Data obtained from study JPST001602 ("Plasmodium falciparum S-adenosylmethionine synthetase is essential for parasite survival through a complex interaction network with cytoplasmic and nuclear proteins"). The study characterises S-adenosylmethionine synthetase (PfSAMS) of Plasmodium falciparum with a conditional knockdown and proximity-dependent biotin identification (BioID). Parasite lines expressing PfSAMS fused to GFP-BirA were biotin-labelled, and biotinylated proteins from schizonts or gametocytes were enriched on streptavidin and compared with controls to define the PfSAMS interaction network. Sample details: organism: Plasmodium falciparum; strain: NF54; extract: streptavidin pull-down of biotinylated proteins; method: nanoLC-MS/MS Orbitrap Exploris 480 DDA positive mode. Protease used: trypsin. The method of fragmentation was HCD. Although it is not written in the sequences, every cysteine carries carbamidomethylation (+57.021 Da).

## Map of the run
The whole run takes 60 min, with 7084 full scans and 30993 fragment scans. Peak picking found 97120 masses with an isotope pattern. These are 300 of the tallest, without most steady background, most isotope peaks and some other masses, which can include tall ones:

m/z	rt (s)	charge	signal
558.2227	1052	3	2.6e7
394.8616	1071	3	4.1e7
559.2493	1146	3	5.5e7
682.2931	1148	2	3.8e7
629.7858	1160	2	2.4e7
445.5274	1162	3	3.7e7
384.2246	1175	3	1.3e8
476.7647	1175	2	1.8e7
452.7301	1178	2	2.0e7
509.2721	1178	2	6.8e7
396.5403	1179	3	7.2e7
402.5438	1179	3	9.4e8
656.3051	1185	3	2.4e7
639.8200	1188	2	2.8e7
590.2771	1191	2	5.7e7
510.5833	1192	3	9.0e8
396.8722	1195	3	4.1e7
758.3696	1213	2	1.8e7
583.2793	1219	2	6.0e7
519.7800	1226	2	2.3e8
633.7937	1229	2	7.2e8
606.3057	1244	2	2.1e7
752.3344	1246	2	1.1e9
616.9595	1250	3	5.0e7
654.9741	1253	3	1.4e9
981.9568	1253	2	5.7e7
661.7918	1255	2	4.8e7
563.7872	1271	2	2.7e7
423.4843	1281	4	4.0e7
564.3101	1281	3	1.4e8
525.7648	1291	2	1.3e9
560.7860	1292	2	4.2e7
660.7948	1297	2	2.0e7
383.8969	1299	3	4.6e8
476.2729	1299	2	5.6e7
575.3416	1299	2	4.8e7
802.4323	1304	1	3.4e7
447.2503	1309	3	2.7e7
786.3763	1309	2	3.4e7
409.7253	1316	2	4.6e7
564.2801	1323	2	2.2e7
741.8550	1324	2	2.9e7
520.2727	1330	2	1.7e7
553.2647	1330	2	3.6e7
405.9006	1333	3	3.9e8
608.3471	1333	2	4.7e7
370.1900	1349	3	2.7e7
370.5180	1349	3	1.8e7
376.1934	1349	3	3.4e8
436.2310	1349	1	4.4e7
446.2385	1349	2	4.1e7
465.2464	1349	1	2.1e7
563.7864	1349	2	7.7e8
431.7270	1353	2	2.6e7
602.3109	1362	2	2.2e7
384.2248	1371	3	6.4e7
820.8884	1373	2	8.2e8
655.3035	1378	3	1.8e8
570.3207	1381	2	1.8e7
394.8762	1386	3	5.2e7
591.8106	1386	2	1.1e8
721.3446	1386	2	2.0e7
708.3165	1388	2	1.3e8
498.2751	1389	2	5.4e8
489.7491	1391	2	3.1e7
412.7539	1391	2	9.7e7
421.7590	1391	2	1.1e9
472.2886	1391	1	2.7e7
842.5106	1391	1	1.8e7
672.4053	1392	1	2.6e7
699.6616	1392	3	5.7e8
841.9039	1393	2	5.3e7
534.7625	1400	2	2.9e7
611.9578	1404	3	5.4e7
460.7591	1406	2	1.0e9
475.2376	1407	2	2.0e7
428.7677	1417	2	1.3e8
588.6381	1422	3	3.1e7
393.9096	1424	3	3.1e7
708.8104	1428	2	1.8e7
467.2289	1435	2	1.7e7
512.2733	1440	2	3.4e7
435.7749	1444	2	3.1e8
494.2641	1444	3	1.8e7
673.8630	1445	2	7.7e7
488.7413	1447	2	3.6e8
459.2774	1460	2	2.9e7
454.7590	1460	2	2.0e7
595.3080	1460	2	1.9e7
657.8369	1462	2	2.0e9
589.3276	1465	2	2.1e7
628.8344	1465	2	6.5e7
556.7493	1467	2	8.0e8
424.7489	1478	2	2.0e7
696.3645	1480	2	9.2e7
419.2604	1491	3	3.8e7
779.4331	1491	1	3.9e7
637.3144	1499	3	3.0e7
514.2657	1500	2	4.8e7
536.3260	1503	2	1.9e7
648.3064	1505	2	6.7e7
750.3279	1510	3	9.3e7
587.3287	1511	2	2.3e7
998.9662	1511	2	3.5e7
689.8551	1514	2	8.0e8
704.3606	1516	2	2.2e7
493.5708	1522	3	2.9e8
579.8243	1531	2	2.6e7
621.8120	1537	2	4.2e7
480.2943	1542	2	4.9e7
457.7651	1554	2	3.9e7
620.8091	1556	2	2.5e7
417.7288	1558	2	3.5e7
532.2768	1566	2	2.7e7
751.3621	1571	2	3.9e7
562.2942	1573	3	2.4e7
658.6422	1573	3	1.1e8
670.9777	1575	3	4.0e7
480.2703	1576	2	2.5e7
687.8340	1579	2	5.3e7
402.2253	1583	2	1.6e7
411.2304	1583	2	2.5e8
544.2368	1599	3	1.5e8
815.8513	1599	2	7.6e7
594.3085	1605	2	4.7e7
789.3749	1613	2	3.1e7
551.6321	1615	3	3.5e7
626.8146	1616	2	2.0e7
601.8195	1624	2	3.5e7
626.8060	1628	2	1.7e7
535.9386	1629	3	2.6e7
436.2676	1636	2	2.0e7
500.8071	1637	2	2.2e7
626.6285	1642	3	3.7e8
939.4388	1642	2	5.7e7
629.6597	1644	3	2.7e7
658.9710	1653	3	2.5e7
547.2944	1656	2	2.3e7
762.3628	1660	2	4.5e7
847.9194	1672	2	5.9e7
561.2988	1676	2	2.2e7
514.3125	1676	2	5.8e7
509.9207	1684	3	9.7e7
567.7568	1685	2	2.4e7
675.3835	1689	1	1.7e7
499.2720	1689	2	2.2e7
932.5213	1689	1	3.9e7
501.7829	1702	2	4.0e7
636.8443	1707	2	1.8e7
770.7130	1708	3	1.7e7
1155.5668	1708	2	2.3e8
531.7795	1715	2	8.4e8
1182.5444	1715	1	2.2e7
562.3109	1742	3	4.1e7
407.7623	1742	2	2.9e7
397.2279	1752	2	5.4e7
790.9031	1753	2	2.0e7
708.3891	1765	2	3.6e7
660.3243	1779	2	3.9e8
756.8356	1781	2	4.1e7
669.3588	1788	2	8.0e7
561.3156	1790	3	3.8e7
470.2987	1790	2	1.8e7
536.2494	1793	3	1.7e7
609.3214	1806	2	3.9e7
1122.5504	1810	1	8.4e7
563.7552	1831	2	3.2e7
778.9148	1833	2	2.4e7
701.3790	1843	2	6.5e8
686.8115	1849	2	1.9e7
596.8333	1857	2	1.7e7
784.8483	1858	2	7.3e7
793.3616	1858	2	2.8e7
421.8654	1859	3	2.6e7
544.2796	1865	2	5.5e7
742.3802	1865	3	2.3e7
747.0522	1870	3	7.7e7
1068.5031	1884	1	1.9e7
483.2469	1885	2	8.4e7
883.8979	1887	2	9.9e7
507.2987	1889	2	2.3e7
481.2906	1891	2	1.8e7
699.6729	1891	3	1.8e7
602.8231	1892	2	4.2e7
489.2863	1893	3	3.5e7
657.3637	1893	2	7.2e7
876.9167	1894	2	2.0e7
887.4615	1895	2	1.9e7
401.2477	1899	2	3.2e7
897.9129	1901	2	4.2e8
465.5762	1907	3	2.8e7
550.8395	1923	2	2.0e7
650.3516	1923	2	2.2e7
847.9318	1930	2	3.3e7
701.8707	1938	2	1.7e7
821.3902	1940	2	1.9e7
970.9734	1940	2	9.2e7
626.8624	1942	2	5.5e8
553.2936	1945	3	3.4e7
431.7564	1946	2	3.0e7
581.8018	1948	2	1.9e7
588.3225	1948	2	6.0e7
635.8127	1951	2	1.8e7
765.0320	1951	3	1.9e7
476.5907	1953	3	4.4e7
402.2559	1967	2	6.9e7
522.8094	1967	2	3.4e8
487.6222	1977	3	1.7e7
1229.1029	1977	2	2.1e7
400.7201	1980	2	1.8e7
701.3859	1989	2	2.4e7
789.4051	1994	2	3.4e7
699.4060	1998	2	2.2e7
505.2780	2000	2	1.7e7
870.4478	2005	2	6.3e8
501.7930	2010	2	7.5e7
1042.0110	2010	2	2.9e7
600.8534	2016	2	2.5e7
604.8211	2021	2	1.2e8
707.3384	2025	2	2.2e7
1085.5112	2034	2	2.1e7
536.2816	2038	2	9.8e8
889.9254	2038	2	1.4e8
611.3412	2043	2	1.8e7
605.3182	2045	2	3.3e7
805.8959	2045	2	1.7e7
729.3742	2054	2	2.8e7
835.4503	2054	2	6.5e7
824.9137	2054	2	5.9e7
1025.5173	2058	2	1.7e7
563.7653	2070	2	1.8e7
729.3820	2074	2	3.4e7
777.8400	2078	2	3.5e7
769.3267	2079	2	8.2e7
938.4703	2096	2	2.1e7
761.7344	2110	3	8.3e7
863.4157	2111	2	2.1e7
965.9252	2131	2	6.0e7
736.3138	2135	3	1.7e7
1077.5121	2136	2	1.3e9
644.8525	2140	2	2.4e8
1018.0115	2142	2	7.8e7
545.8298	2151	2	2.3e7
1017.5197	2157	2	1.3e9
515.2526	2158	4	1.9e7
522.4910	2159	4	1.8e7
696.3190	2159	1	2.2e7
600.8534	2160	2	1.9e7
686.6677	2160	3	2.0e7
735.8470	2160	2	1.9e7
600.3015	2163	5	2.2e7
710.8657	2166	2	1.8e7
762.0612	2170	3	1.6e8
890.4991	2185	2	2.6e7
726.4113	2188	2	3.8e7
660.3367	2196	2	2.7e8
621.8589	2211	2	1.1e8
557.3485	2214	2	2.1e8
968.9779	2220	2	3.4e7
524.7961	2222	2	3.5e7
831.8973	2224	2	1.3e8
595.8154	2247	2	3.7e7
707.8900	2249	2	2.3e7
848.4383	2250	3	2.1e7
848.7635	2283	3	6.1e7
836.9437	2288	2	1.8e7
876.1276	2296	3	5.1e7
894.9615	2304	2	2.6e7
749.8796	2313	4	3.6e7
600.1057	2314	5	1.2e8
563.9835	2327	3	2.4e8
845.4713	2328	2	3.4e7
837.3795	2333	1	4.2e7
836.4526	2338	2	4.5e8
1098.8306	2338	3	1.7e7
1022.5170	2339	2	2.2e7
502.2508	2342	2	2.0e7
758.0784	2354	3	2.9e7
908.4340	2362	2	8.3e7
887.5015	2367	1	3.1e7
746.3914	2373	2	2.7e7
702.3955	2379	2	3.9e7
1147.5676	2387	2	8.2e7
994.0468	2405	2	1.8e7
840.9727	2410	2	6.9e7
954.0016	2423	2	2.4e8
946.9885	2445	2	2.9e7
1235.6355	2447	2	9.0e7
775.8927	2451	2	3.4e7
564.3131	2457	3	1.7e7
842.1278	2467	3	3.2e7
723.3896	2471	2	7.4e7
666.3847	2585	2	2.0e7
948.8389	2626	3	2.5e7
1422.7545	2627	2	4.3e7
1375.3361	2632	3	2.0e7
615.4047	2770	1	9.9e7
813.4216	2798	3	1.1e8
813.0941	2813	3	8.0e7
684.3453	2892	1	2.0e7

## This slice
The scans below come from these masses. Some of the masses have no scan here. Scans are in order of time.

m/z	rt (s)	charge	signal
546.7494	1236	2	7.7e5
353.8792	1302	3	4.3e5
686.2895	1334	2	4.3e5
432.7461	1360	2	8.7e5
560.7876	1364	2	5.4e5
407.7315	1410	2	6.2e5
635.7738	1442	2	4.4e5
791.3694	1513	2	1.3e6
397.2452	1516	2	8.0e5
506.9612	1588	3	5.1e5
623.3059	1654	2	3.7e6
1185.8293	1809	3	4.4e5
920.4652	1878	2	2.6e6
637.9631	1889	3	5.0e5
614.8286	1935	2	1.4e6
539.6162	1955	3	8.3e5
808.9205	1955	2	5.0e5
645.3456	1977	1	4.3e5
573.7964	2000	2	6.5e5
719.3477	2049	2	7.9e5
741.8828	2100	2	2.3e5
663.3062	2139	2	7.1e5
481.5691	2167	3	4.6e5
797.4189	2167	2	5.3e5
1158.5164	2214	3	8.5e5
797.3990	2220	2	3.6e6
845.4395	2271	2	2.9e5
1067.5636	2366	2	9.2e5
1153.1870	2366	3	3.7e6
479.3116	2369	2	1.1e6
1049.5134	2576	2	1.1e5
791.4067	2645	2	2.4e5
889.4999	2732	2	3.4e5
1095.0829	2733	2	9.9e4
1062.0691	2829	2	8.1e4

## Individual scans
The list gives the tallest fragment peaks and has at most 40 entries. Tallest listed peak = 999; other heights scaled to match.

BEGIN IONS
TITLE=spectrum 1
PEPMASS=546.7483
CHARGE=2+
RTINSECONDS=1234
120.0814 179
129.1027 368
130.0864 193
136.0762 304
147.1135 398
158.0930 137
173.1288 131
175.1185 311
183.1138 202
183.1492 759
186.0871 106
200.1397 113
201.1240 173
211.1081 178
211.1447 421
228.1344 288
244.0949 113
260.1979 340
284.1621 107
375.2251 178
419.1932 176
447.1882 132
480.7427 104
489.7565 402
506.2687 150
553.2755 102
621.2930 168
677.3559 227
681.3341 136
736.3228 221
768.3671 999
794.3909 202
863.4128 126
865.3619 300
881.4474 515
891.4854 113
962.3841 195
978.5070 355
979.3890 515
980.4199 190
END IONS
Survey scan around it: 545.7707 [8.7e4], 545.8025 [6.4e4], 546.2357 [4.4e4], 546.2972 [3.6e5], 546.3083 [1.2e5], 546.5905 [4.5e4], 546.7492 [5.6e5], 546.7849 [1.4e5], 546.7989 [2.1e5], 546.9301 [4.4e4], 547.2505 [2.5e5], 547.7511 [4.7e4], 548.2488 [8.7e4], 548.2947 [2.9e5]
Likeliest peptide: INEDDMDIK
Estimated probability: 99%
Not ruled out: none found
Fragment matches:
y1-H2O	129.1027
y1-NH3	130.0864
y1	147.1135
a2	200.1397
b2-NH3	211.1081
b2	228.1344
y2	260.1979
y3	375.2251
y4	506.2687
y5	621.2930
y6	736.3228
y7	865.3619
y8-NH3	962.3841

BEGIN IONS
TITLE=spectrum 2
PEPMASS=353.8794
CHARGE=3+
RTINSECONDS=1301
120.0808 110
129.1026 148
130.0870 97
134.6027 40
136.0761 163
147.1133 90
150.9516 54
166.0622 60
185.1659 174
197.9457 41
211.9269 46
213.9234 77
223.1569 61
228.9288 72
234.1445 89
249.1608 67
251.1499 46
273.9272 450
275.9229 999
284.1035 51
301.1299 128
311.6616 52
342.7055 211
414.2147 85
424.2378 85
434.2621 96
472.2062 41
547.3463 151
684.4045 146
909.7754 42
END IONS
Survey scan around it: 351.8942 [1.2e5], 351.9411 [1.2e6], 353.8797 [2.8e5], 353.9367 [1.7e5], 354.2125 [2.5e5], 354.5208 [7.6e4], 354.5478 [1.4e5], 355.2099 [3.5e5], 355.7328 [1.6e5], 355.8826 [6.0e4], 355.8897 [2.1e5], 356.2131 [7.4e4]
Likeliest peptide: VIYHITVSK
Estimated probability: 99%
Not ruled out: none found
Fragment matches:
y1-H2O	129.1026
y1-NH3	130.0870
imm(Y)	136.0761
y1	147.1133
a2	185.1659
y2	234.1445
y6++	342.7055
internal-IYH	414.2147
y7++	424.2378
y4	434.2621
y5	547.3463
y6	684.4045

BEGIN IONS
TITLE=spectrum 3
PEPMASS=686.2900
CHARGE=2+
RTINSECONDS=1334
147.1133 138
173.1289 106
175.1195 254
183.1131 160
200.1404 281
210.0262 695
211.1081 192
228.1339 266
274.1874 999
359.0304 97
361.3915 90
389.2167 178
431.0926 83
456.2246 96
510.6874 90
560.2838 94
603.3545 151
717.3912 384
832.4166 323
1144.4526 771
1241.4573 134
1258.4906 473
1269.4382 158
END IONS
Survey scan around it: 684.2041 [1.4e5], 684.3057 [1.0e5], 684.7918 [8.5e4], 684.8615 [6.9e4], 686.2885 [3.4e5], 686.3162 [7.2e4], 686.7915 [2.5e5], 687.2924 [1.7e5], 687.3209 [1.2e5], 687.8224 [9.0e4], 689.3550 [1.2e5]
Likeliest peptide: unassigned

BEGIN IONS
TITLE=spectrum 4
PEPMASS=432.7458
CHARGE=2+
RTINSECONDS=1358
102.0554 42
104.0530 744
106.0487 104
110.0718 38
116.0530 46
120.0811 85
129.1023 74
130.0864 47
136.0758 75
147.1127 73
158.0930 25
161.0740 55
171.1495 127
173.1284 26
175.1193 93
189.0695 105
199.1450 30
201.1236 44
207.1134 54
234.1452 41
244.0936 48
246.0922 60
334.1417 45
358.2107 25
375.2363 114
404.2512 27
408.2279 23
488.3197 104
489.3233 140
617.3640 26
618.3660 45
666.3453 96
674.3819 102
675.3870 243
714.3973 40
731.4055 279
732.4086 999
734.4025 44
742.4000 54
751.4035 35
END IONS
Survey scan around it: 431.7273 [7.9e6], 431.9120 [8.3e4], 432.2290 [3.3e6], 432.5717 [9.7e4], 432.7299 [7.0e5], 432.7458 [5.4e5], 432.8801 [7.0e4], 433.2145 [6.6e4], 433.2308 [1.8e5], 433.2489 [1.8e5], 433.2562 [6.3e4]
Likeliest peptide: VVFDAVSK
Estimated probability: 70%
Not ruled out: none found
Fragment matches:
imm(F)	120.0811
y1-H2O	129.1023
y1-NH3	130.0864
y1	147.1127
a2	171.1495
b2	199.1450
y2	234.1452
y4	404.2512
y6	666.3453

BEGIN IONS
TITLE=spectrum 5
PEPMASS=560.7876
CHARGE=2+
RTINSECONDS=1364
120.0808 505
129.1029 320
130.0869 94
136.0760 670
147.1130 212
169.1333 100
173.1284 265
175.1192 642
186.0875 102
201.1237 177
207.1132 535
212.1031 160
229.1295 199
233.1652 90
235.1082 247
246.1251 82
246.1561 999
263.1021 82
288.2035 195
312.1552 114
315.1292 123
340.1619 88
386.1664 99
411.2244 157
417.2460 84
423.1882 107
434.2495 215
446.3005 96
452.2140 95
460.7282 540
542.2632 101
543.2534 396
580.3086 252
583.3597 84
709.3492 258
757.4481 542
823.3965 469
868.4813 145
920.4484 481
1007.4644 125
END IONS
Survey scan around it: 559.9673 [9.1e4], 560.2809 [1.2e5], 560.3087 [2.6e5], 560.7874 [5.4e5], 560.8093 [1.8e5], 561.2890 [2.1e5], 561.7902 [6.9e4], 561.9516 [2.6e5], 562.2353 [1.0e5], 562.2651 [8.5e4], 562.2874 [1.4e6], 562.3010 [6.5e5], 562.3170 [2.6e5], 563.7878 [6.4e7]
Likeliest peptide: ISPNEYELR
Estimated probability: 99%
Not ruled out: none found
Fragment matches:
imm(Y)	136.0760
a2	173.1284
y1	175.1192
b2	201.1237
internal-PN	212.1031
y2	288.2035
y3	417.2460
y7-NH3++	452.2140
y7++	460.7282
y4	580.3086
y5	709.3492
y6	823.3965
y7	920.4484

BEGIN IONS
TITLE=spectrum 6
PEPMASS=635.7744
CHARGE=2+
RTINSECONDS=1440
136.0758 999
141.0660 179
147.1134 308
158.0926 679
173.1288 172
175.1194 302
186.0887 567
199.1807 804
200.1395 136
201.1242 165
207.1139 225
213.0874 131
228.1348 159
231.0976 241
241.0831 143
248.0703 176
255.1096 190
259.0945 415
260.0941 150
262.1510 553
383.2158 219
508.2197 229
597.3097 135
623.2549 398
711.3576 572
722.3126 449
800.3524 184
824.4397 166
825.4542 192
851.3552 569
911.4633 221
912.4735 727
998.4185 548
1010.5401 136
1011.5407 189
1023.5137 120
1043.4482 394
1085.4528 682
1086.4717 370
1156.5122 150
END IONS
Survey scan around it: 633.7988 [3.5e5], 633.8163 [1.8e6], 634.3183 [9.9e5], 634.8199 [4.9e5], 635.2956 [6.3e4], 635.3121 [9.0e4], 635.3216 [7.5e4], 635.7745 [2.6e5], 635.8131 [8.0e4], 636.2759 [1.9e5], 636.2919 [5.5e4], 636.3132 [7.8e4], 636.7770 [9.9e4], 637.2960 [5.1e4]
Likeliest peptide: NASFEVDMDSR
Estimated probability: 99%
Not ruled out: none found
Fragment matches:
a2	158.0926
y1	175.1194
b2	186.0887
b3-H2O	255.1096
y2	262.1510
y4	508.2197
y5	623.2549
y6	722.3126
y7	851.3552
y8	998.4185
y9	1085.4528
y10	1156.5122

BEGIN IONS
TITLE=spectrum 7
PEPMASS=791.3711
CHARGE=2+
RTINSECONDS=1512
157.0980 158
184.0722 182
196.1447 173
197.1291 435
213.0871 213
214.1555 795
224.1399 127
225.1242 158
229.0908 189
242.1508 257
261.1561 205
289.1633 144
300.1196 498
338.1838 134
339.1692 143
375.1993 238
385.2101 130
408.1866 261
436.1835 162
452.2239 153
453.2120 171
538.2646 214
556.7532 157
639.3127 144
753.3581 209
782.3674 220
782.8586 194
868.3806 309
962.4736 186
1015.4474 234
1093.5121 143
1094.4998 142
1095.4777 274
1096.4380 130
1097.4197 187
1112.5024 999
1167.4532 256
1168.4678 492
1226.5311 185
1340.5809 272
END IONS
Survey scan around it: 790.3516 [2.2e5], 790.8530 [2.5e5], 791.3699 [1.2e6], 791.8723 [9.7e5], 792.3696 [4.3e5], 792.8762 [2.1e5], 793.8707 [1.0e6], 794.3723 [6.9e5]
Likeliest peptide: QINNPFDNTYNNK
Estimated probability: 99%
Not ruled out: none found
Fragment matches:
a2	214.1555
b2-H2O	224.1399
b2-NH3	225.1242
b2	242.1508
y2	261.1561
b3-H2O	338.1838
b3-NH3	339.1692
y3	375.1993
b4-H2O	452.2239
b4-NH3	453.2120
y4	538.2646
y9++	556.7532
y5	639.3127
y6	753.3581
precursor-H2O++	782.3674
precursor-NH3++	782.8586
y7	868.3806
y8	1015.4474
y9-H2O	1094.4998
y9-NH3	1095.4777
y9	1112.5024
y10	1226.5311
y11	1340.5809

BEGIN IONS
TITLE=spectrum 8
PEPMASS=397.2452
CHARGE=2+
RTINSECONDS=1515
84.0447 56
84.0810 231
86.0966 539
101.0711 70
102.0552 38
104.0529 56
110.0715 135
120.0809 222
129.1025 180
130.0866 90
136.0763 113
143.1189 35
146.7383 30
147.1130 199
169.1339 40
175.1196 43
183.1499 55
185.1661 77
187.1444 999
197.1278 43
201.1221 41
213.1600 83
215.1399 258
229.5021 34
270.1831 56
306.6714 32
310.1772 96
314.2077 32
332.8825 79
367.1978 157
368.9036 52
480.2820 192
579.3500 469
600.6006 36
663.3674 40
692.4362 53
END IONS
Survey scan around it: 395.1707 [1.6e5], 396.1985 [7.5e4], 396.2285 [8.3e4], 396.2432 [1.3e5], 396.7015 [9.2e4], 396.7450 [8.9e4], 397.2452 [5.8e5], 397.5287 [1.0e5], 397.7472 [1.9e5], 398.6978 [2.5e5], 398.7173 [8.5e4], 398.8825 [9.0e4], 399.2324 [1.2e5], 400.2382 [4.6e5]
Likeliest peptide: TLVLGYK
Estimated probability: 98%
Not ruled out: none found
Fragment matches:
imm(K-NH3)	84.0810
imm(L/I)	86.0966
y1-H2O	129.1025
y1-NH3	130.0866
imm(Y)	136.0763
y1	147.1130
internal-LV-CO	185.1661
a2	187.1444
b2-H2O	197.1278
internal-LV	213.1600
b2	215.1399
internal-VLG	270.1831
y2	310.1772
b3	314.2077
y3	367.1978
y4	480.2820
y5	579.3500
y6	692.4362

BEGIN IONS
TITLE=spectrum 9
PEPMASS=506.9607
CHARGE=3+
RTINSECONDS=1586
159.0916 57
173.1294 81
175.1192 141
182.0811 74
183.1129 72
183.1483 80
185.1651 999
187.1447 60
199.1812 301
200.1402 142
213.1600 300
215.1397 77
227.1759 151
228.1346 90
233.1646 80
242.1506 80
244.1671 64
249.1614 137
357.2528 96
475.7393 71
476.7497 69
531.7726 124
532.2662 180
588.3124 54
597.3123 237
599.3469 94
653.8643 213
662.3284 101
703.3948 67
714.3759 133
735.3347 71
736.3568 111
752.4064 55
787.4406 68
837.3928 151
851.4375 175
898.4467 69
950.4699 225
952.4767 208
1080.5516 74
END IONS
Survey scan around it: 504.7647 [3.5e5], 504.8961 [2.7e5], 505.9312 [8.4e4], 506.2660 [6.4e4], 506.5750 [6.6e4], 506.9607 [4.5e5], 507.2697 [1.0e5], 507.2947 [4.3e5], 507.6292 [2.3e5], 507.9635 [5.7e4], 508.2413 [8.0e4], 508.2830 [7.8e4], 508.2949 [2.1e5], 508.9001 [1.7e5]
Likeliest peptide: LVILQTHDAGNPIK
Estimated probability: 99%
Not ruled out: none found
Fragment matches:
a2	185.1651
internal-IL-CO	199.1812
b2	213.1600
internal-IL	227.1759
internal-LQ	242.1506
y3	357.2528
y9++	476.7497
y10-H2O++	531.7726
y10-NH3++	532.2662
y11-H2O++	588.3124
y11++	597.3123
y6	599.3469
y12++	653.8643
y13++	703.3948
y7	714.3759
y8	851.4375
y9	952.4767
y10	1080.5516

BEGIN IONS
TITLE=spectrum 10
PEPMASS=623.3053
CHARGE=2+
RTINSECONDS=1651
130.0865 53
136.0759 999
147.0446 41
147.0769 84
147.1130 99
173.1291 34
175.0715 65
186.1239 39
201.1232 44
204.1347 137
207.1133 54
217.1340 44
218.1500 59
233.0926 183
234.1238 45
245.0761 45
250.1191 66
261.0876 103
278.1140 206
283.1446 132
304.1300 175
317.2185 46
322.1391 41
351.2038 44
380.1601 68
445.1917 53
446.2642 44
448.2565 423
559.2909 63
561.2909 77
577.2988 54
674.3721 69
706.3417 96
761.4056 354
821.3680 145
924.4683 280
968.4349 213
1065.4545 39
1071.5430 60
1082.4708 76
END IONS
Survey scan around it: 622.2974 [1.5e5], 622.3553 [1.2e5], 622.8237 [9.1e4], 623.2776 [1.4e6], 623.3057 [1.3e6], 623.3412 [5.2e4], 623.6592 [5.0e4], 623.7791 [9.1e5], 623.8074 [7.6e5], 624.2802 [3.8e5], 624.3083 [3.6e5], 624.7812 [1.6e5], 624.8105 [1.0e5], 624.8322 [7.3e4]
Likeliest peptide: SSFYSIDEVAK
Estimated probability: 99%
Not ruled out: none found
Fragment matches:
y1-NH3	130.0865
imm(Y)	136.0759
a2	147.0769
y1	147.1130
b2	175.0715
y2-NH3	201.1232
y2	218.1500
internal-DE	245.0761
b3-H2O	304.1300
y3	317.2185
b3	322.1391
internal-SIDE	445.1917
y4	446.2642
y5	561.2909
y6	674.3721
y7	761.4056
y8	924.4683
y9	1071.5430
Probably co-isolated: YNFDEEPFGK, charge 2, m/z 623.28; its peaks: y2 204.1347, b2 278.1140, y3 351.2038, y4 448.2565, y5 577.2988, y6 706.3417, y7 821.3680, y8 968.4349

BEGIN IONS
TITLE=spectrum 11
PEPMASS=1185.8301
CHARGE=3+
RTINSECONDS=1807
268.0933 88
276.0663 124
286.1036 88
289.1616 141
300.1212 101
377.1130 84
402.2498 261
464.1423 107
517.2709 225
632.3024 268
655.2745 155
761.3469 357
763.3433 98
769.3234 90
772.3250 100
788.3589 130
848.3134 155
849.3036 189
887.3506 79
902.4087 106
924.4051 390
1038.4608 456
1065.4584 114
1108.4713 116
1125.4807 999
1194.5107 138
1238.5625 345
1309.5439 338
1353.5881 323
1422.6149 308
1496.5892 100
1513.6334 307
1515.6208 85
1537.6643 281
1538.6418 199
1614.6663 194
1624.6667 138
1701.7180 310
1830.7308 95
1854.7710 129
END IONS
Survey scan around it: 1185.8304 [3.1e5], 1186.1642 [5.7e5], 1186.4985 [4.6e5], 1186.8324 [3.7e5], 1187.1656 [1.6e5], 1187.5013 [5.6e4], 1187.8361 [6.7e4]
Likeliest peptide: FSSDTLHNYEDIDSTESTCDLSNYEDDLNR
Estimated probability: 99%
Not ruled out: none found
Fragment matches:
internal-CD	276.0663
y2	289.1616
internal-TCD	377.1130
y3	402.2498
internal-STCD	464.1423
y4	517.2709
y5	632.3024
b11++	655.2745
y6	761.3469
b13++	769.3234
b7	788.3589
b8	902.4087
y7	924.4051
y8	1038.4608
b9	1065.4584
y9-NH3	1108.4713
y9	1125.4807
b10	1194.5107
y10	1238.5625
b11	1309.5439
y11	1353.5881
b12	1422.6149
y12-NH3	1496.5892
y12	1513.6334
b13	1537.6643
y13	1614.6663
b14	1624.6667
y14	1701.7180
y15	1830.7308
b16	1854.7710

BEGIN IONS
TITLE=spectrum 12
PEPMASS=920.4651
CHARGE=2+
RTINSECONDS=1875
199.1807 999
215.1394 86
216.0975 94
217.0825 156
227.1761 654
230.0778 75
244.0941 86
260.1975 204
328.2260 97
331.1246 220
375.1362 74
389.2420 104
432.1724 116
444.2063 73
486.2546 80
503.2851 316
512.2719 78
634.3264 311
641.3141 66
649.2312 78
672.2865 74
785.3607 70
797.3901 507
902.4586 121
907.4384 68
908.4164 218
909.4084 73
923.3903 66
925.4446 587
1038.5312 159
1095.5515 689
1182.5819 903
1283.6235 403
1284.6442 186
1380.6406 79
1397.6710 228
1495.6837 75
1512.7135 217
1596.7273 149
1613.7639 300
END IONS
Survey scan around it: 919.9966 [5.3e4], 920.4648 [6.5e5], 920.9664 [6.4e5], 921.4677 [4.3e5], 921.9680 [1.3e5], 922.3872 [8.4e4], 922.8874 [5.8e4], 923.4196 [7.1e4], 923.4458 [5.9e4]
Likeliest peptide: LLTDNTSGIQYMNEIK
Estimated probability: 99%
Not ruled out: none found
Fragment matches:
a2	199.1807
internal-LT	215.1394
internal-NT	216.0975
internal-TD	217.0825
b2	227.1761
internal-DN	230.0778
internal-NE	244.0941
y2	260.1975
b3	328.2260
internal-TDN	331.1246
internal-MNE	375.1362
y3	389.2420
internal-TDNT	432.1724
y4-NH3	486.2546
y4	503.2851
y5	634.3264
b6-NH3	641.3141
b8-NH3	785.3607
y6	797.3901
y7-H2O	907.4384
y7-NH3	908.4164
y7	925.4446
y8	1038.5312
y9	1095.5515
y10	1182.5819
y11	1283.6235
y12-NH3	1380.6406
y12	1397.6710
y13-NH3	1495.6837
y13	1512.7135
y14-NH3	1596.7273
y14	1613.7639

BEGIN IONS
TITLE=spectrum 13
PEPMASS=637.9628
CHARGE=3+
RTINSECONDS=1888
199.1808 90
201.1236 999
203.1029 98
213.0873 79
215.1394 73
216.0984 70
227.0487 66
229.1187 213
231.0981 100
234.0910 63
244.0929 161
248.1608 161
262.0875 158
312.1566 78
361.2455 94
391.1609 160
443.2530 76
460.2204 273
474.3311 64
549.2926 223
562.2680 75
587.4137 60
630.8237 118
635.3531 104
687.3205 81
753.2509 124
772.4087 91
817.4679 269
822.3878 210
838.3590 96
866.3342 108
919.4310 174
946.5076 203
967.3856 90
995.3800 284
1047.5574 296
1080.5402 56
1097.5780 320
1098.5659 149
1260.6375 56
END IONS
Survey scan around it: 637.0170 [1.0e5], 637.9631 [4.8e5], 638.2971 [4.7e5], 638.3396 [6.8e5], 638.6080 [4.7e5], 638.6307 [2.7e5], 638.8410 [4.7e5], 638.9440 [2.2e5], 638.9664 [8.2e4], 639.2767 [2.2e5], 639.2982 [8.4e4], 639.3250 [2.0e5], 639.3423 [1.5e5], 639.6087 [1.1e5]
Likeliest peptide: TCNEFYPDLHFNNIK
Estimated probability: 90%
Not ruled out: none found
Fragment matches:
a2	234.0910
b2	262.0875
internal-NEF	391.1609
y7++	443.2530
y9++	549.2926
y10++	630.8237
y5	635.3531
y6	772.4087
y9	1097.5780
y10	1260.6375
Probably co-isolated: DLTEDDLLITK, charge 2, m/z 638.34; its peaks: b2 229.1187, y2 248.1608, y3 361.2455, y4 474.3311, y5 587.4137, y7 817.4679, y8 946.5076, y9 1047.5574

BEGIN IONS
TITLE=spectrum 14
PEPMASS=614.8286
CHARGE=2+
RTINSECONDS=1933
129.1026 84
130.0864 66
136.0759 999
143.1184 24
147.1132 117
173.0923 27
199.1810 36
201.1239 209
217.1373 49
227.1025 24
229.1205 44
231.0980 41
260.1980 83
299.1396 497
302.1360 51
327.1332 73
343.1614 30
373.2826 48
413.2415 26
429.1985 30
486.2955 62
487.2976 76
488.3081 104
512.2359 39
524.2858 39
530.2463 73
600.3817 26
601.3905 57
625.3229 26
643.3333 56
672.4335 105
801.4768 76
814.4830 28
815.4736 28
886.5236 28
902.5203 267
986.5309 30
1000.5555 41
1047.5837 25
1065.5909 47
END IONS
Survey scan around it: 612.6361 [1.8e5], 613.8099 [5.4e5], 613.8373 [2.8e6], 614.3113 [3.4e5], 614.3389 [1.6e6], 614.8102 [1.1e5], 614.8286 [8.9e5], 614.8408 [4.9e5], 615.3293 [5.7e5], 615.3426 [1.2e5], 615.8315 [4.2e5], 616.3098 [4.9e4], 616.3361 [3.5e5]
Likeliest peptide: YYTEAIDLIK
Estimated probability: 99%
Not ruled out: none found
Fragment matches:
y1-H2O	129.1026
y1-NH3	130.0864
imm(Y)	136.0759
y1	147.1132
internal-ID-CO	201.1239
internal-ID	229.1205
internal-TE	231.0980
y2	260.1980
a2	299.1396
internal-TEA	302.1360
b2	327.1332
y3	373.2826
internal-AIDL	413.2415
internal-EAID	429.1985
y4	488.3081
y9-H2O++	524.2858
y5	601.3905
y6	672.4335
y7	801.4768
y8	902.5203
y9-H2O	1047.5837
y9	1065.5909

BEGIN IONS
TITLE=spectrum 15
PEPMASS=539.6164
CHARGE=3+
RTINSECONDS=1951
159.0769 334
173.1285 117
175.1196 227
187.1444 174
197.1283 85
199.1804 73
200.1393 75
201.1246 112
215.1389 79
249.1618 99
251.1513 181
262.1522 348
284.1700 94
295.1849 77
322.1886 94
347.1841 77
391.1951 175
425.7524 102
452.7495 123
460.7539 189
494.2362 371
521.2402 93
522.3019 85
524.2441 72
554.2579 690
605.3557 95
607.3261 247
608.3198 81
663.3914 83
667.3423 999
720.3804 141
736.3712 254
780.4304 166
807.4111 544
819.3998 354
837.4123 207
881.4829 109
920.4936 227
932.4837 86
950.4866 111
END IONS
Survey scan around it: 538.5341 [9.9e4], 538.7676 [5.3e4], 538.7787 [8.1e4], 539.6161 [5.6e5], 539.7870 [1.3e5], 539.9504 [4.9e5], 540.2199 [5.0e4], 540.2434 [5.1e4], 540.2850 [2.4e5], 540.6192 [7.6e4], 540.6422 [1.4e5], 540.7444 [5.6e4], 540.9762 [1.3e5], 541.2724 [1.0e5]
Likeliest peptide: HLNELETIIYESR
Estimated probability: 99%
Not ruled out: none found
Fragment matches:
y1	175.1196
internal-TI-CO	187.1444
internal-TI-H2O	197.1283
internal-TI	215.1389
b2	251.1513
y2	262.1522
b3-H2O	347.1841
y3	391.1951
b4	494.2362
y4	554.2579
b5	607.3261
y5	667.3423
b6	736.3712
y6	780.4304
b7-H2O	819.3998
b7	837.4123
y7	881.4829
b8-H2O	932.4837
b8	950.4866

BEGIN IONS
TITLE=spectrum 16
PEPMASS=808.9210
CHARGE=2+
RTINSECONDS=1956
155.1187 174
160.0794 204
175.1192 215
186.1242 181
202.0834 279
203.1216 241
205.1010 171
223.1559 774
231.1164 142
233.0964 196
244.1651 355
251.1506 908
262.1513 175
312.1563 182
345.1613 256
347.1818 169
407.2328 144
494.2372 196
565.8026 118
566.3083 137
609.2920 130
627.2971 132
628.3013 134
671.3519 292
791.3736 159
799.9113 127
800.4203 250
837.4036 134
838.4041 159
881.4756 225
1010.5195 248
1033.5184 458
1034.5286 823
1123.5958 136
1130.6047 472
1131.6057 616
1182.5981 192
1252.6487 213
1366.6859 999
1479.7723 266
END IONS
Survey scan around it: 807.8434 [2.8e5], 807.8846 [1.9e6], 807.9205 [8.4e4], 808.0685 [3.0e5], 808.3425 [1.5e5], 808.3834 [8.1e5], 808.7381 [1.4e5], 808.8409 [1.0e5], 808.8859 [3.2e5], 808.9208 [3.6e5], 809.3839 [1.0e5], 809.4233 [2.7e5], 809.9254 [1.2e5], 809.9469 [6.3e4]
The same neutral mass as scan 15, at another charge and at about the same time. The peaks in common include scan 15's b2, b4, b7, y1, y2 and y7.
Likeliest peptide: HLNELETIIYESR
Estimated probability: 99%
Not ruled out: none found
Fragment matches:
y1	175.1192
a2	223.1559
b2	251.1506
y2	262.1513
b3-H2O	347.1818
b4	494.2372
precursor-H2O++	799.9113
b7	837.4036
y7	881.4756
y8	1010.5195
y9	1123.5958
y10	1252.6487
y11	1366.6859
y12	1479.7723

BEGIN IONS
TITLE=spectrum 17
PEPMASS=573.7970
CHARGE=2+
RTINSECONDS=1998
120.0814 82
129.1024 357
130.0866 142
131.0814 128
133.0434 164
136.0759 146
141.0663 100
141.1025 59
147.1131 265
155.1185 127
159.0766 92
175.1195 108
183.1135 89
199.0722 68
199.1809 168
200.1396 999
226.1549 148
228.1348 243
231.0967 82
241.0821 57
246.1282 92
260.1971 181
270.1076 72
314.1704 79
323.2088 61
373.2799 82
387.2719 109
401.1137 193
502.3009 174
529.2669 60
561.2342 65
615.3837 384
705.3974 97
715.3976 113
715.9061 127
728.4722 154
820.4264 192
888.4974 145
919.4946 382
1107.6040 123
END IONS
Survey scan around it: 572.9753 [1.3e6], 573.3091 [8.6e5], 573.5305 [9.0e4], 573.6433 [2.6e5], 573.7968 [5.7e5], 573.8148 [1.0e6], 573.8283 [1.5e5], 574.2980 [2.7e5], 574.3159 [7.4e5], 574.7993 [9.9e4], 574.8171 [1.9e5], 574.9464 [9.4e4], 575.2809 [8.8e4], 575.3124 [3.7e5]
Likeliest peptide: EECILDVIR
Estimated probability: 99%
Not ruled out: none found
Fragment matches:
imm(C(cam))	133.0434
y1	175.1195
a2	231.0967
b2-H2O	241.0821
y3	387.2719
b3-H2O	401.1137
y4	502.3009
y5	615.3837
y6	728.4722
y7	888.4974

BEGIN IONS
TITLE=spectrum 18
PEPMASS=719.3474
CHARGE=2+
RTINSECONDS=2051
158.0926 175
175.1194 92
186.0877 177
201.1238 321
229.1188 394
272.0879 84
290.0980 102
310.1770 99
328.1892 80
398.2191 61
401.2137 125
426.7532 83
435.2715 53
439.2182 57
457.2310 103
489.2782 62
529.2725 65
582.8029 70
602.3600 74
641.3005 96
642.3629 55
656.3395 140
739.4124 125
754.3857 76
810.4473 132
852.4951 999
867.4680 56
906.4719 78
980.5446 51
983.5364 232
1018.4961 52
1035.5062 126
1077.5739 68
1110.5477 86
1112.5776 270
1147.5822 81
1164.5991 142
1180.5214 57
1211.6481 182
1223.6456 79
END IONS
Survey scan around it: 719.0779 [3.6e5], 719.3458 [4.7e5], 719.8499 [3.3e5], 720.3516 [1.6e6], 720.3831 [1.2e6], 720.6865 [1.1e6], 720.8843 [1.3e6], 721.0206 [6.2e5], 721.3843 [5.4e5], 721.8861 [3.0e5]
Likeliest peptide: SSDIEQDIDFLR
Estimated probability: 90%
Not ruled out: none found
Fragment matches:
y1-NH3	158.0926
y1	175.1194
b3-H2O	272.0879
b3	290.0980
y3	435.2715
y7	906.4719
y8-NH3	1018.4961
y8	1035.5062

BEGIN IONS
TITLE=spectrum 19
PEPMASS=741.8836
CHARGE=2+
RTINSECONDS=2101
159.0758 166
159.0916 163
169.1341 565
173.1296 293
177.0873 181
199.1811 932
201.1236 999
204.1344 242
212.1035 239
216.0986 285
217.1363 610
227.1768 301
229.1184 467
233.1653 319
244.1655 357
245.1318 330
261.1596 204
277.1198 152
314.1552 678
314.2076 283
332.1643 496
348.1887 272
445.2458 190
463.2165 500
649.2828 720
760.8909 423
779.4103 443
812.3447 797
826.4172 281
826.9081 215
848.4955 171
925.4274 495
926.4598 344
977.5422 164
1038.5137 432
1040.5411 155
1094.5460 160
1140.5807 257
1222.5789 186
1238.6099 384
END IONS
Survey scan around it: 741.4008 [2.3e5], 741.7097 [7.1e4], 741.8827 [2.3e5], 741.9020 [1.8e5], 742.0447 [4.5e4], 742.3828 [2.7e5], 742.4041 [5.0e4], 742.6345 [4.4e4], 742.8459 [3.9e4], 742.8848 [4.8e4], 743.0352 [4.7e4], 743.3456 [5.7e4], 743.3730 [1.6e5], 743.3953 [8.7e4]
Likeliest peptide: LMSILLYGEN[Deamidated]GSGK
Estimated probability: 99%
Not ruled out: none found
Fragment matches:
internal-SI-CO	173.1296
internal-IL-CO	199.1811
internal-SI	201.1236
y2	204.1344
a2	217.1363
internal-IL	227.1768
b2	245.1318
b3-H2O	314.1552
internal-SIL	314.2076
b3	332.1643
y4	348.1887
b4	445.2458
y5	463.2165
y7	649.2828
y8	812.3447
y9	925.4274
y10	1038.5137

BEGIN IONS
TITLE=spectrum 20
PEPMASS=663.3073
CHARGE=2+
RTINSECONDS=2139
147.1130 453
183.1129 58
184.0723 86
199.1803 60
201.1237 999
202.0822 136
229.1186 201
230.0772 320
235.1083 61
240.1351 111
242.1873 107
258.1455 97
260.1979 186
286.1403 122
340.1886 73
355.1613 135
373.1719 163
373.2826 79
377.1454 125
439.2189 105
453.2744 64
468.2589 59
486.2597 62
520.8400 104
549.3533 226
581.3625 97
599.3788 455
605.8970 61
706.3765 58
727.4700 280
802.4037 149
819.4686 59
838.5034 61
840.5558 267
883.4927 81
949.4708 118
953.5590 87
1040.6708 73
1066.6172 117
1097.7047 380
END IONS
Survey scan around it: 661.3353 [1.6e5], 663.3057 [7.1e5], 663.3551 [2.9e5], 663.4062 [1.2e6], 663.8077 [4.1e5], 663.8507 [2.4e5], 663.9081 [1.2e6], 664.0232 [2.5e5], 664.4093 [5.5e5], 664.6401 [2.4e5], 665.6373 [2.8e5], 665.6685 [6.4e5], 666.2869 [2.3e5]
Likeliest peptide: NDFFSYLYEK
Estimated probability: 99%
Not ruled out: none found
Fragment matches:
y1	147.1130
a2	202.0822
b2	230.0772
y2-H2O	258.1455
b3	377.1454
y3	439.2189
y6	802.4037
y7	949.4708
Probably co-isolated: DIGSLLKPEILK, charge 2, m/z 663.41; its peaks: b2 229.1186, y2 260.1979, b3 286.1403, b4 373.1719, y3 373.2826, b5 486.2597, y5 599.3788, y6 727.4700, y7 840.5558, y9 1040.6708, b10 1066.6172

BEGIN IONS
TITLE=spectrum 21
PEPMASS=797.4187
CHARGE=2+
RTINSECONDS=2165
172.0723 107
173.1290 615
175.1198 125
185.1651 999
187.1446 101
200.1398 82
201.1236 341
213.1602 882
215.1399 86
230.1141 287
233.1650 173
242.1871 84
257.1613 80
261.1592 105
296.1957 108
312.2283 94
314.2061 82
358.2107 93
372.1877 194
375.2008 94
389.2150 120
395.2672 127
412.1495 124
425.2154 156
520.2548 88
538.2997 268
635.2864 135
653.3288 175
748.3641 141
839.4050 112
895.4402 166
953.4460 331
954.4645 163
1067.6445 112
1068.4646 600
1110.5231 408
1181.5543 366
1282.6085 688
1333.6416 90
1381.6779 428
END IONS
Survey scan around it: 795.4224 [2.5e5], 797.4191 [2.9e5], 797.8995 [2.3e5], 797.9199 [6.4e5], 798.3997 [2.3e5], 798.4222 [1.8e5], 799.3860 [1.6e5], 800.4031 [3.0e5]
Likeliest peptide: VIVTIDNWDIYSR
Estimated probability: 99%
Not ruled out: none found
Fragment matches:
y1	175.1198
a2	185.1651
internal-TI-CO	187.1446
b2	213.1602
internal-TI	215.1399
internal-IVT-H2O	296.1957
b3	312.2283
internal-IVT	314.2061
b4-H2O	395.2672
y3	425.2154
y4	538.2997
y5	653.3288
y6	839.4050
y7	953.4460
y9	1181.5543
y10	1282.6085
y11	1381.6779
Probably co-isolated: SIGNISQFLDMNQK, charge 2, m/z 797.90; its peaks: b2 201.1236, b4 372.1877, y3 389.2150, y4 520.2548, y5 635.2864, y6 748.3641, y7 895.4402, y9 1110.5231

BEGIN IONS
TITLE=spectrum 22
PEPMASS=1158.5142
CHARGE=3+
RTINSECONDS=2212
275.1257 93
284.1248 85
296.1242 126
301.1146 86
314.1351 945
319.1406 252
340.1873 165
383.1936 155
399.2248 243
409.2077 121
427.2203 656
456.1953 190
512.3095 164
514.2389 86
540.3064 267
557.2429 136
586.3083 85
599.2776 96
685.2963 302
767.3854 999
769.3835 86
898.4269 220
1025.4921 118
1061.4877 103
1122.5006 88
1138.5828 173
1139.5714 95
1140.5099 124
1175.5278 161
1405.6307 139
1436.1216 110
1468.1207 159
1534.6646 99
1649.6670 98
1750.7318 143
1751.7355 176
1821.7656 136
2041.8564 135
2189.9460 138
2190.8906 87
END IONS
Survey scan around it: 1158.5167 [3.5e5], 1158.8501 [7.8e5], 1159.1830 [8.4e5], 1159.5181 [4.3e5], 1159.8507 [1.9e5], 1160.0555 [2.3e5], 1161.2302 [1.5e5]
Likeliest peptide: SPELIGAGDQGIM[Oxidation]FGYATDETENYMPLTHHY
Estimated probability: 99%
Not ruled out: none found
Fragment matches:
internal-HH	275.1257
b3-H2O	296.1242
internal-GDQ	301.1146
b3	314.1351
y2	319.1406
internal-PEL	340.1873
a4	399.2248
b4-H2O	409.2077
b4	427.2203
y3	456.1953
a5	512.3095
b5	540.3064
y4	557.2429
internal-PLTHH	586.3083
y6	767.3854
y7	898.4269
b11	1025.4921
y8	1061.4877
b12	1138.5828
y9	1175.5278
y11	1405.6307
y12	1534.6646
y13	1649.6670
y14	1750.7318
y14 isotope	1751.7355
y15	1821.7656
y17	2041.8564

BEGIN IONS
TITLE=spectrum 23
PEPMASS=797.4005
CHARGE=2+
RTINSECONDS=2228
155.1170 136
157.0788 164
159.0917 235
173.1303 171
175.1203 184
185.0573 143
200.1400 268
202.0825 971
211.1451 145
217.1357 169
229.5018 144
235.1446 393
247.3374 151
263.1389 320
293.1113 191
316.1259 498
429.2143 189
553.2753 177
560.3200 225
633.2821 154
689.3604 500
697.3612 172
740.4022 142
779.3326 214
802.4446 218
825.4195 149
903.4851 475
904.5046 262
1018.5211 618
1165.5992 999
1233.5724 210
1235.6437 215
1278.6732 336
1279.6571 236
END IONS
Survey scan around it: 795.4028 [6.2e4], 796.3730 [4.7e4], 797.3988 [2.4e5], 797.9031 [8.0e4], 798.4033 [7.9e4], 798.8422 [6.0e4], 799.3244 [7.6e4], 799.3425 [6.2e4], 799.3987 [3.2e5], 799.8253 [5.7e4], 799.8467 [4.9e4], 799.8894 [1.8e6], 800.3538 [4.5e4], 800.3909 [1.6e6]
Likeliest peptide: NSNLFDTIESLQGR
Estimated probability: 99%
Not ruled out: none found
Fragment matches:
y1	175.1203
b2-NH3	185.0573
b2	202.0825
b3	316.1259
b4	429.2143
y5	560.3200
y6	689.3604
y7	802.4446
y8	903.4851
y9	1018.5211
y10	1165.5992
y11	1278.6732

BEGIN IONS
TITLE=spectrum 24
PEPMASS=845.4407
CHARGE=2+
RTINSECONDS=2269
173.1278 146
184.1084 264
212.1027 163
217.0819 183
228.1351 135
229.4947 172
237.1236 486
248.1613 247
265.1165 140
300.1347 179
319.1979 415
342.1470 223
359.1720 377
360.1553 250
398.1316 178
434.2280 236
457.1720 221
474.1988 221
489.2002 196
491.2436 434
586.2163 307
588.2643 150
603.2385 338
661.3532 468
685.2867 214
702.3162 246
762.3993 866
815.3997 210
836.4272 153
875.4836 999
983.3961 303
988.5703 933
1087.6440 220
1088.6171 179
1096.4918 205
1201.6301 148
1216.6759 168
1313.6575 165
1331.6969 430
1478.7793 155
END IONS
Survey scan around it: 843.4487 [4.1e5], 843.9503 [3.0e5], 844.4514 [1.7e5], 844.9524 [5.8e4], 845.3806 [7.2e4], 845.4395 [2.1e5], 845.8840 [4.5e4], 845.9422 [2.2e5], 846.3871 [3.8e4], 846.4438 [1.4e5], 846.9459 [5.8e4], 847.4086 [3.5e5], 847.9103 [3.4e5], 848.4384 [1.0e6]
Likeliest peptide: NPFDEVIITGLGN[Deamidated]ATK
Estimated probability: 99%
Not ruled out: none found
Fragment matches:
a2	184.1084
b2	212.1027
internal-GLG	228.1351
y2	248.1613
y3	319.1979
b3-NH3	342.1470
b3	359.1720
internal-PFD	360.1553
y4	434.2280
b4-NH3	457.1720
b4	474.1988
internal-PFDE	489.2002
y5	491.2436
b5-NH3	586.2163
internal-PFDEV	588.2643
b5	603.2385
y7	661.3532
b6-NH3	685.2867
b6	702.3162
y8	762.3993
b7	815.3997
precursor-H2O++	836.4272
y9	875.4836
y10	988.5703
y11	1087.6440
y12	1216.6759
y13	1331.6969
y14	1478.7793

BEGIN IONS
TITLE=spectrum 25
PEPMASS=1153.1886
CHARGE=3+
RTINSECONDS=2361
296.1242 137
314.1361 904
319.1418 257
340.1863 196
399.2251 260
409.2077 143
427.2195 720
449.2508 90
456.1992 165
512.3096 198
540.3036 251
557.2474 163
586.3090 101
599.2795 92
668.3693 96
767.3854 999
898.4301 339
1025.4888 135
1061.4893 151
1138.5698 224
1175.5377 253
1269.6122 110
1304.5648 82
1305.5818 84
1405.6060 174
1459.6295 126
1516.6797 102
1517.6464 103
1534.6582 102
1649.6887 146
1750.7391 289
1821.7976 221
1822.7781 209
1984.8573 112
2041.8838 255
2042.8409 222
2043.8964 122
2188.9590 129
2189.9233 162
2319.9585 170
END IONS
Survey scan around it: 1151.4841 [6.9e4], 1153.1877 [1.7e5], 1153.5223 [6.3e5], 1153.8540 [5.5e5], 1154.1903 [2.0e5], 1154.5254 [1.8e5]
Compared with scan 22, this peptide measures about 15.98 Da lighter. The peaks in common include scan 22's y8, y9, y11, y12, y13, y14, y15 and y17.
Likeliest peptide: SPELIGAGDQGIMFGYATDETENYMPLTHHY
Estimated probability: 99%
Not ruled out: none found
Fragment matches:
b3-H2O	296.1242
b3	314.1361
y2	319.1418
internal-PEL	340.1863
a4	399.2251
b4-H2O	409.2077
b4	427.2195
internal-PLTH	449.2508
y3	456.1992
a5	512.3096
b5	540.3036
y4	557.2474
internal-PLTHH	586.3090
b7	668.3693
y6	767.3854
y7	898.4301
b11	1025.4888
y8	1061.4893
b12	1138.5698
y9	1175.5377
b13	1269.6122
y10	1304.5648
y11	1405.6060
y26++	1459.6295
y12-H2O	1516.6797
y12-NH3	1517.6464
y12	1534.6582
y13	1649.6887
y14	1750.7391
y15	1821.7976
y16	1984.8573
y17	2041.8838
y18	2188.9590
y19	2319.9585

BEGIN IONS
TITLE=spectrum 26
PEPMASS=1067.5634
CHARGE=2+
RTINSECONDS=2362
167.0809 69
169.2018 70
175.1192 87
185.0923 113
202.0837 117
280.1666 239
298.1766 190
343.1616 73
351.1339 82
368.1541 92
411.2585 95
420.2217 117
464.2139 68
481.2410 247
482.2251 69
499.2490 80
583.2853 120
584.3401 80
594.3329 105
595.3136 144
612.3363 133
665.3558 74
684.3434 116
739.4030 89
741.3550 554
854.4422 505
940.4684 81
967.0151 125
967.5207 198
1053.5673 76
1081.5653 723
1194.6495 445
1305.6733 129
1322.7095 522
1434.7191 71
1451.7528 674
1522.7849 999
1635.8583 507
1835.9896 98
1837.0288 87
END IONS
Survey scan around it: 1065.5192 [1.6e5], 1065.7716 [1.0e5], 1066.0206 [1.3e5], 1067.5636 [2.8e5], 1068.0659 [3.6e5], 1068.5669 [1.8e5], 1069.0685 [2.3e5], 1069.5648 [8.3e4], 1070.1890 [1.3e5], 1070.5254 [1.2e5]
Likeliest peptide: NSPSLLAEQINILGTYSGTR
Estimated probability: 99%
Not ruled out: none found
Fragment matches:
internal-SP-H2O	167.0809
y1	175.1192
internal-SP	185.0923
b2	202.0837
internal-PSL-H2O	280.1666
internal-PSL	298.1766
b4-H2O	368.1541
internal-PSLL	411.2585
y4	420.2217
b5-H2O	481.2410
b5-NH3	482.2251
b5	499.2490
y5	583.2853
a6	584.3401
b6-H2O	594.3329
b6-NH3	595.3136
b6	612.3363
b7-H2O	665.3558
y7	741.3550
y8	854.4422
b9	940.4684
y18++	967.0151
y9	967.5207
b10	1053.5673
y10	1081.5653
y11	1194.6495
y12-NH3	1305.6733
y12	1322.7095
y13-NH3	1434.7191
y13	1451.7528
y14	1522.7849
y15	1635.8583
y17	1835.9896

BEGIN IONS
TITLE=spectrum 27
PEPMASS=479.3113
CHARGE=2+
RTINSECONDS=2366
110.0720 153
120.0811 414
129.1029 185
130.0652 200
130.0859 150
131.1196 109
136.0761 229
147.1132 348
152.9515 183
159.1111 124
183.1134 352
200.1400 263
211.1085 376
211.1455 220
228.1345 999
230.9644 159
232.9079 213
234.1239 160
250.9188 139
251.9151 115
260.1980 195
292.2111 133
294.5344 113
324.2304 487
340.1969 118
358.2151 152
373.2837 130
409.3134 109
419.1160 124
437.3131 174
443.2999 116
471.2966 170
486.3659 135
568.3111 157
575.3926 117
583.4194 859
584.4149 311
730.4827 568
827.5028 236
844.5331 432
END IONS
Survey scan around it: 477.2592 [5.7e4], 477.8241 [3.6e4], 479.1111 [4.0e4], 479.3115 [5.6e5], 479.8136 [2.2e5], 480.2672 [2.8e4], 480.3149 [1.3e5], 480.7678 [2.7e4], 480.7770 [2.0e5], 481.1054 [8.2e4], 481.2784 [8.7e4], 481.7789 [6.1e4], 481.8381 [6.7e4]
Likeliest peptide: LNFPLLIK
Estimated probability: 99%
Not ruled out: none found
Fragment matches:
imm(F)	120.0811
y1-H2O	129.1029
y1-NH3	130.0859
y1	147.1132
a2	200.1400
b2-NH3	211.1085
internal-PL	211.1455
b2	228.1345
y2	260.1980
y5++	292.2111
internal-PLL	324.2304
internal-FPL	358.2151
y3	373.2837
internal-PLLI	437.3131
internal-FPLL	471.2966
y4	486.3659
b5-NH3	568.3111
y5	583.4194
y6	730.4827
y7-NH3	827.5028
y7	844.5331

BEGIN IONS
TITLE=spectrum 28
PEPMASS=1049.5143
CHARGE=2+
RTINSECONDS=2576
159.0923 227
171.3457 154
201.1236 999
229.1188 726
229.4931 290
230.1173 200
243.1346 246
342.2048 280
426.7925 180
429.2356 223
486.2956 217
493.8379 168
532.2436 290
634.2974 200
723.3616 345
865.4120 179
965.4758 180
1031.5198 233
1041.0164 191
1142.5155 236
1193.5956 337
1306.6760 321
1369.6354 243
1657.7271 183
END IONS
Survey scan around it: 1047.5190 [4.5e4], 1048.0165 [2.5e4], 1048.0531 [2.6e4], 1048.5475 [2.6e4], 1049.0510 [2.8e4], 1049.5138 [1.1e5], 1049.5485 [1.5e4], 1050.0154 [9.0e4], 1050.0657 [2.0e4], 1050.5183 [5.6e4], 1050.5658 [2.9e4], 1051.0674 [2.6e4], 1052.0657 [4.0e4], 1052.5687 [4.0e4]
Likeliest peptide: DIISWNNLNYSVFHYVN
Estimated probability: 90%
Not ruled out: none found
Fragment matches:
imm(W)	159.0923
a2	201.1236
b2	229.1188
b3	342.2048
b4	429.2356
y4	532.2436
y7	865.4120
y9	1142.5155
y11	1369.6354

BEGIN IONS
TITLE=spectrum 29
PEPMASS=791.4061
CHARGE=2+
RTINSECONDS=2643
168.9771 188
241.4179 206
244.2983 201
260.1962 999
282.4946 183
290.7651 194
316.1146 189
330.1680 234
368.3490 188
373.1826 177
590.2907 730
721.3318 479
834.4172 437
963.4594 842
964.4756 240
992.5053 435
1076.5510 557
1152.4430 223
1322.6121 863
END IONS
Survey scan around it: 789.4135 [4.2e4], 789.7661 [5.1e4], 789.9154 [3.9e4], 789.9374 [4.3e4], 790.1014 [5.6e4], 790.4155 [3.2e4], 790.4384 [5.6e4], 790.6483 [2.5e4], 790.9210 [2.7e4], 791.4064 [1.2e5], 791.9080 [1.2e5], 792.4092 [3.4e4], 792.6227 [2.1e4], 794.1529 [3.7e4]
Likeliest peptide: [Gln->pyro-Glu]-QIDLHMIEIMDIK
Estimated probability: 99%
Not ruled out: none found
Fragment matches:
y2	260.1962
b5	590.2907
b6	721.3318
b7	834.4172
b8	963.4594
y8	992.5053
b9	1076.5510
b11	1322.6121

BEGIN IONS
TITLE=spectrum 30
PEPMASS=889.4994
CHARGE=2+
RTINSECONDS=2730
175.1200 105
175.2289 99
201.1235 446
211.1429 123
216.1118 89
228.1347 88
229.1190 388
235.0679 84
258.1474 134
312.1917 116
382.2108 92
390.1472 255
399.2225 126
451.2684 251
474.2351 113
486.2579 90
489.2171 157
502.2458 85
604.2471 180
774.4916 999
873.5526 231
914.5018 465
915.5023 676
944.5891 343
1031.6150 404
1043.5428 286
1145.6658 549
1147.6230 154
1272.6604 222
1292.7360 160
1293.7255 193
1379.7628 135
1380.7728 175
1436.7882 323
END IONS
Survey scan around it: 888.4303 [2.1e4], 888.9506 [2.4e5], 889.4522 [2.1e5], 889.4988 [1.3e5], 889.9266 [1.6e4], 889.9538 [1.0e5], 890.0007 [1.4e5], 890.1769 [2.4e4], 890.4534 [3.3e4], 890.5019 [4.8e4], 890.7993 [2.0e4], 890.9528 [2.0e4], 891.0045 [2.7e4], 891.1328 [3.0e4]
Likeliest peptide: DLLGSFNSAVPLIIYR
Estimated probability: 99%
Not ruled out: none found
Fragment matches:
y1	175.1200
a2	201.1235
internal-PL	211.1429
b2	229.1190
b4	399.2225
y3	451.2684
b5	486.2579
y6	774.4916
y7	873.5526
y8	944.5891
y9	1031.6150
y10	1145.6658
y11	1292.7360
y12	1379.7628
y12 isotope	1380.7728
y13	1436.7882

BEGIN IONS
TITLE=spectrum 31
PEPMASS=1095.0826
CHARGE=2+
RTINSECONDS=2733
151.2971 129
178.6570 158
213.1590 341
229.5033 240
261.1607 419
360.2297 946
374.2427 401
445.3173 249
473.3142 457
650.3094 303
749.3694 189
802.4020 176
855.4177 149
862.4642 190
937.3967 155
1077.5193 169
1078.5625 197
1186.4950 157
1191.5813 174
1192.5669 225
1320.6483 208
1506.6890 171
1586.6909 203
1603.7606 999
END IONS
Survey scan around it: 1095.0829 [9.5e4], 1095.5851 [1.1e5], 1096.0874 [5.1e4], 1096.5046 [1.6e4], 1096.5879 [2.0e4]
Likeliest peptide: VLFLLPWENNTLVGTTDEK
Estimated probability: 99%
Not ruled out: none found
Fragment matches:
b2	213.1590
internal-LF	261.1607
b3	360.2297
internal-LFL	374.2427
a4	445.3173
b4	473.3142
y6	650.3094
y7	749.3694
y8	862.4642
y11	1191.5813
y12	1320.6483
y13	1506.6890
y14	1603.7606

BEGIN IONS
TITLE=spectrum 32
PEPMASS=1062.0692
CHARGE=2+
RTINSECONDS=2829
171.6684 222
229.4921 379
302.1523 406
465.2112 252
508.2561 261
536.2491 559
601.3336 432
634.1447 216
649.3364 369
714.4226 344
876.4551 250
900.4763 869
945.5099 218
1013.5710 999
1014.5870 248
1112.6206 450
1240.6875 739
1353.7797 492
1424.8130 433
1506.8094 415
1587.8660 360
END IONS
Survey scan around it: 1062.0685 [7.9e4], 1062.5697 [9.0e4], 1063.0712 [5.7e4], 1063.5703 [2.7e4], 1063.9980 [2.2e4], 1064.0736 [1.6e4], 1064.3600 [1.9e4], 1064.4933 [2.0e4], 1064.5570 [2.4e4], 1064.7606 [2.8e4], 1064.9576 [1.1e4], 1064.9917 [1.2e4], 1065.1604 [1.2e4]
Likeliest peptide: YAPGFYALQVIGELPESIR
Estimated probability: 99%
Not ruled out: none found
Fragment matches:
internal-PGF	302.1523
internal-PGFY	465.2112
a5	508.2561
b5	536.2491
y5	601.3336
internal-PGFYAL	649.3364
y6	714.4226
y8	900.4763
y9	1013.5710
y10	1112.6206
y11	1240.6875
y12	1353.7797
y13	1424.8130
y14	1587.8660

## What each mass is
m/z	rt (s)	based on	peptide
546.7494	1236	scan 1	INEDDMDIK
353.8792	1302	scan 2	VIYHITVSK
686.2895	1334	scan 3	unlabelled
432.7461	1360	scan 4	VVFDAVSK (uncertain)
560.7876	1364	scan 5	ISPNEYELR
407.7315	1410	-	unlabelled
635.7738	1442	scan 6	NASFEVDMDSR
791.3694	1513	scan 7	QINNPFDNTYNNK
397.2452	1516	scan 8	TLVLGYK
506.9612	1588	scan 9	LVILQTHDAGNPIK
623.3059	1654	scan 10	SSFYSIDEVAK
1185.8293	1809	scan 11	FSSDTLHNYEDIDSTESTCDLSNYEDDLNR
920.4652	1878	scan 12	LLTDNTSGIQYMNEIK
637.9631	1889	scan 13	TCNEFYPDLHFNNIK
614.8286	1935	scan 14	YYTEAIDLIK
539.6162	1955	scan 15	HLNELETIIYESR
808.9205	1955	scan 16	HLNELETIIYESR
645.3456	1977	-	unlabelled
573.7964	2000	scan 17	EECILDVIR
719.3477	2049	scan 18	SSDIEQDIDFLR
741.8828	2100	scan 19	LMSILLYGEN[Deamidated]GSGK
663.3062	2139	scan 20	NDFFSYLYEK
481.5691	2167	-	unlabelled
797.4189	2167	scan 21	VIVTIDNWDIYSR
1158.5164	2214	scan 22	SPELIGAGDQGIM[Oxidation]FGYATDETENYMPLTHHY
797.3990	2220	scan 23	NSNLFDTIESLQGR
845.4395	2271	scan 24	NPFDEVIITGLGN[Deamidated]ATK
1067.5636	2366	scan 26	NSPSLLAEQINILGTYSGTR
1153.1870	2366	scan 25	SPELIGAGDQGIMFGYATDETENYMPLTHHY
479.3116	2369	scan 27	LNFPLLIK
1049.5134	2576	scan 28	DIISWNNLNYSVFHYVN
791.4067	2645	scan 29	[Gln->pyro-Glu]-QIDLHMIEIMDIK
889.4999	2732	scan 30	DLLGSFNSAVPLIIYR
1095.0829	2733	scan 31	VLFLLPWENNTLVGTTDEK
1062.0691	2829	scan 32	YAPGFYALQVIGELPESIR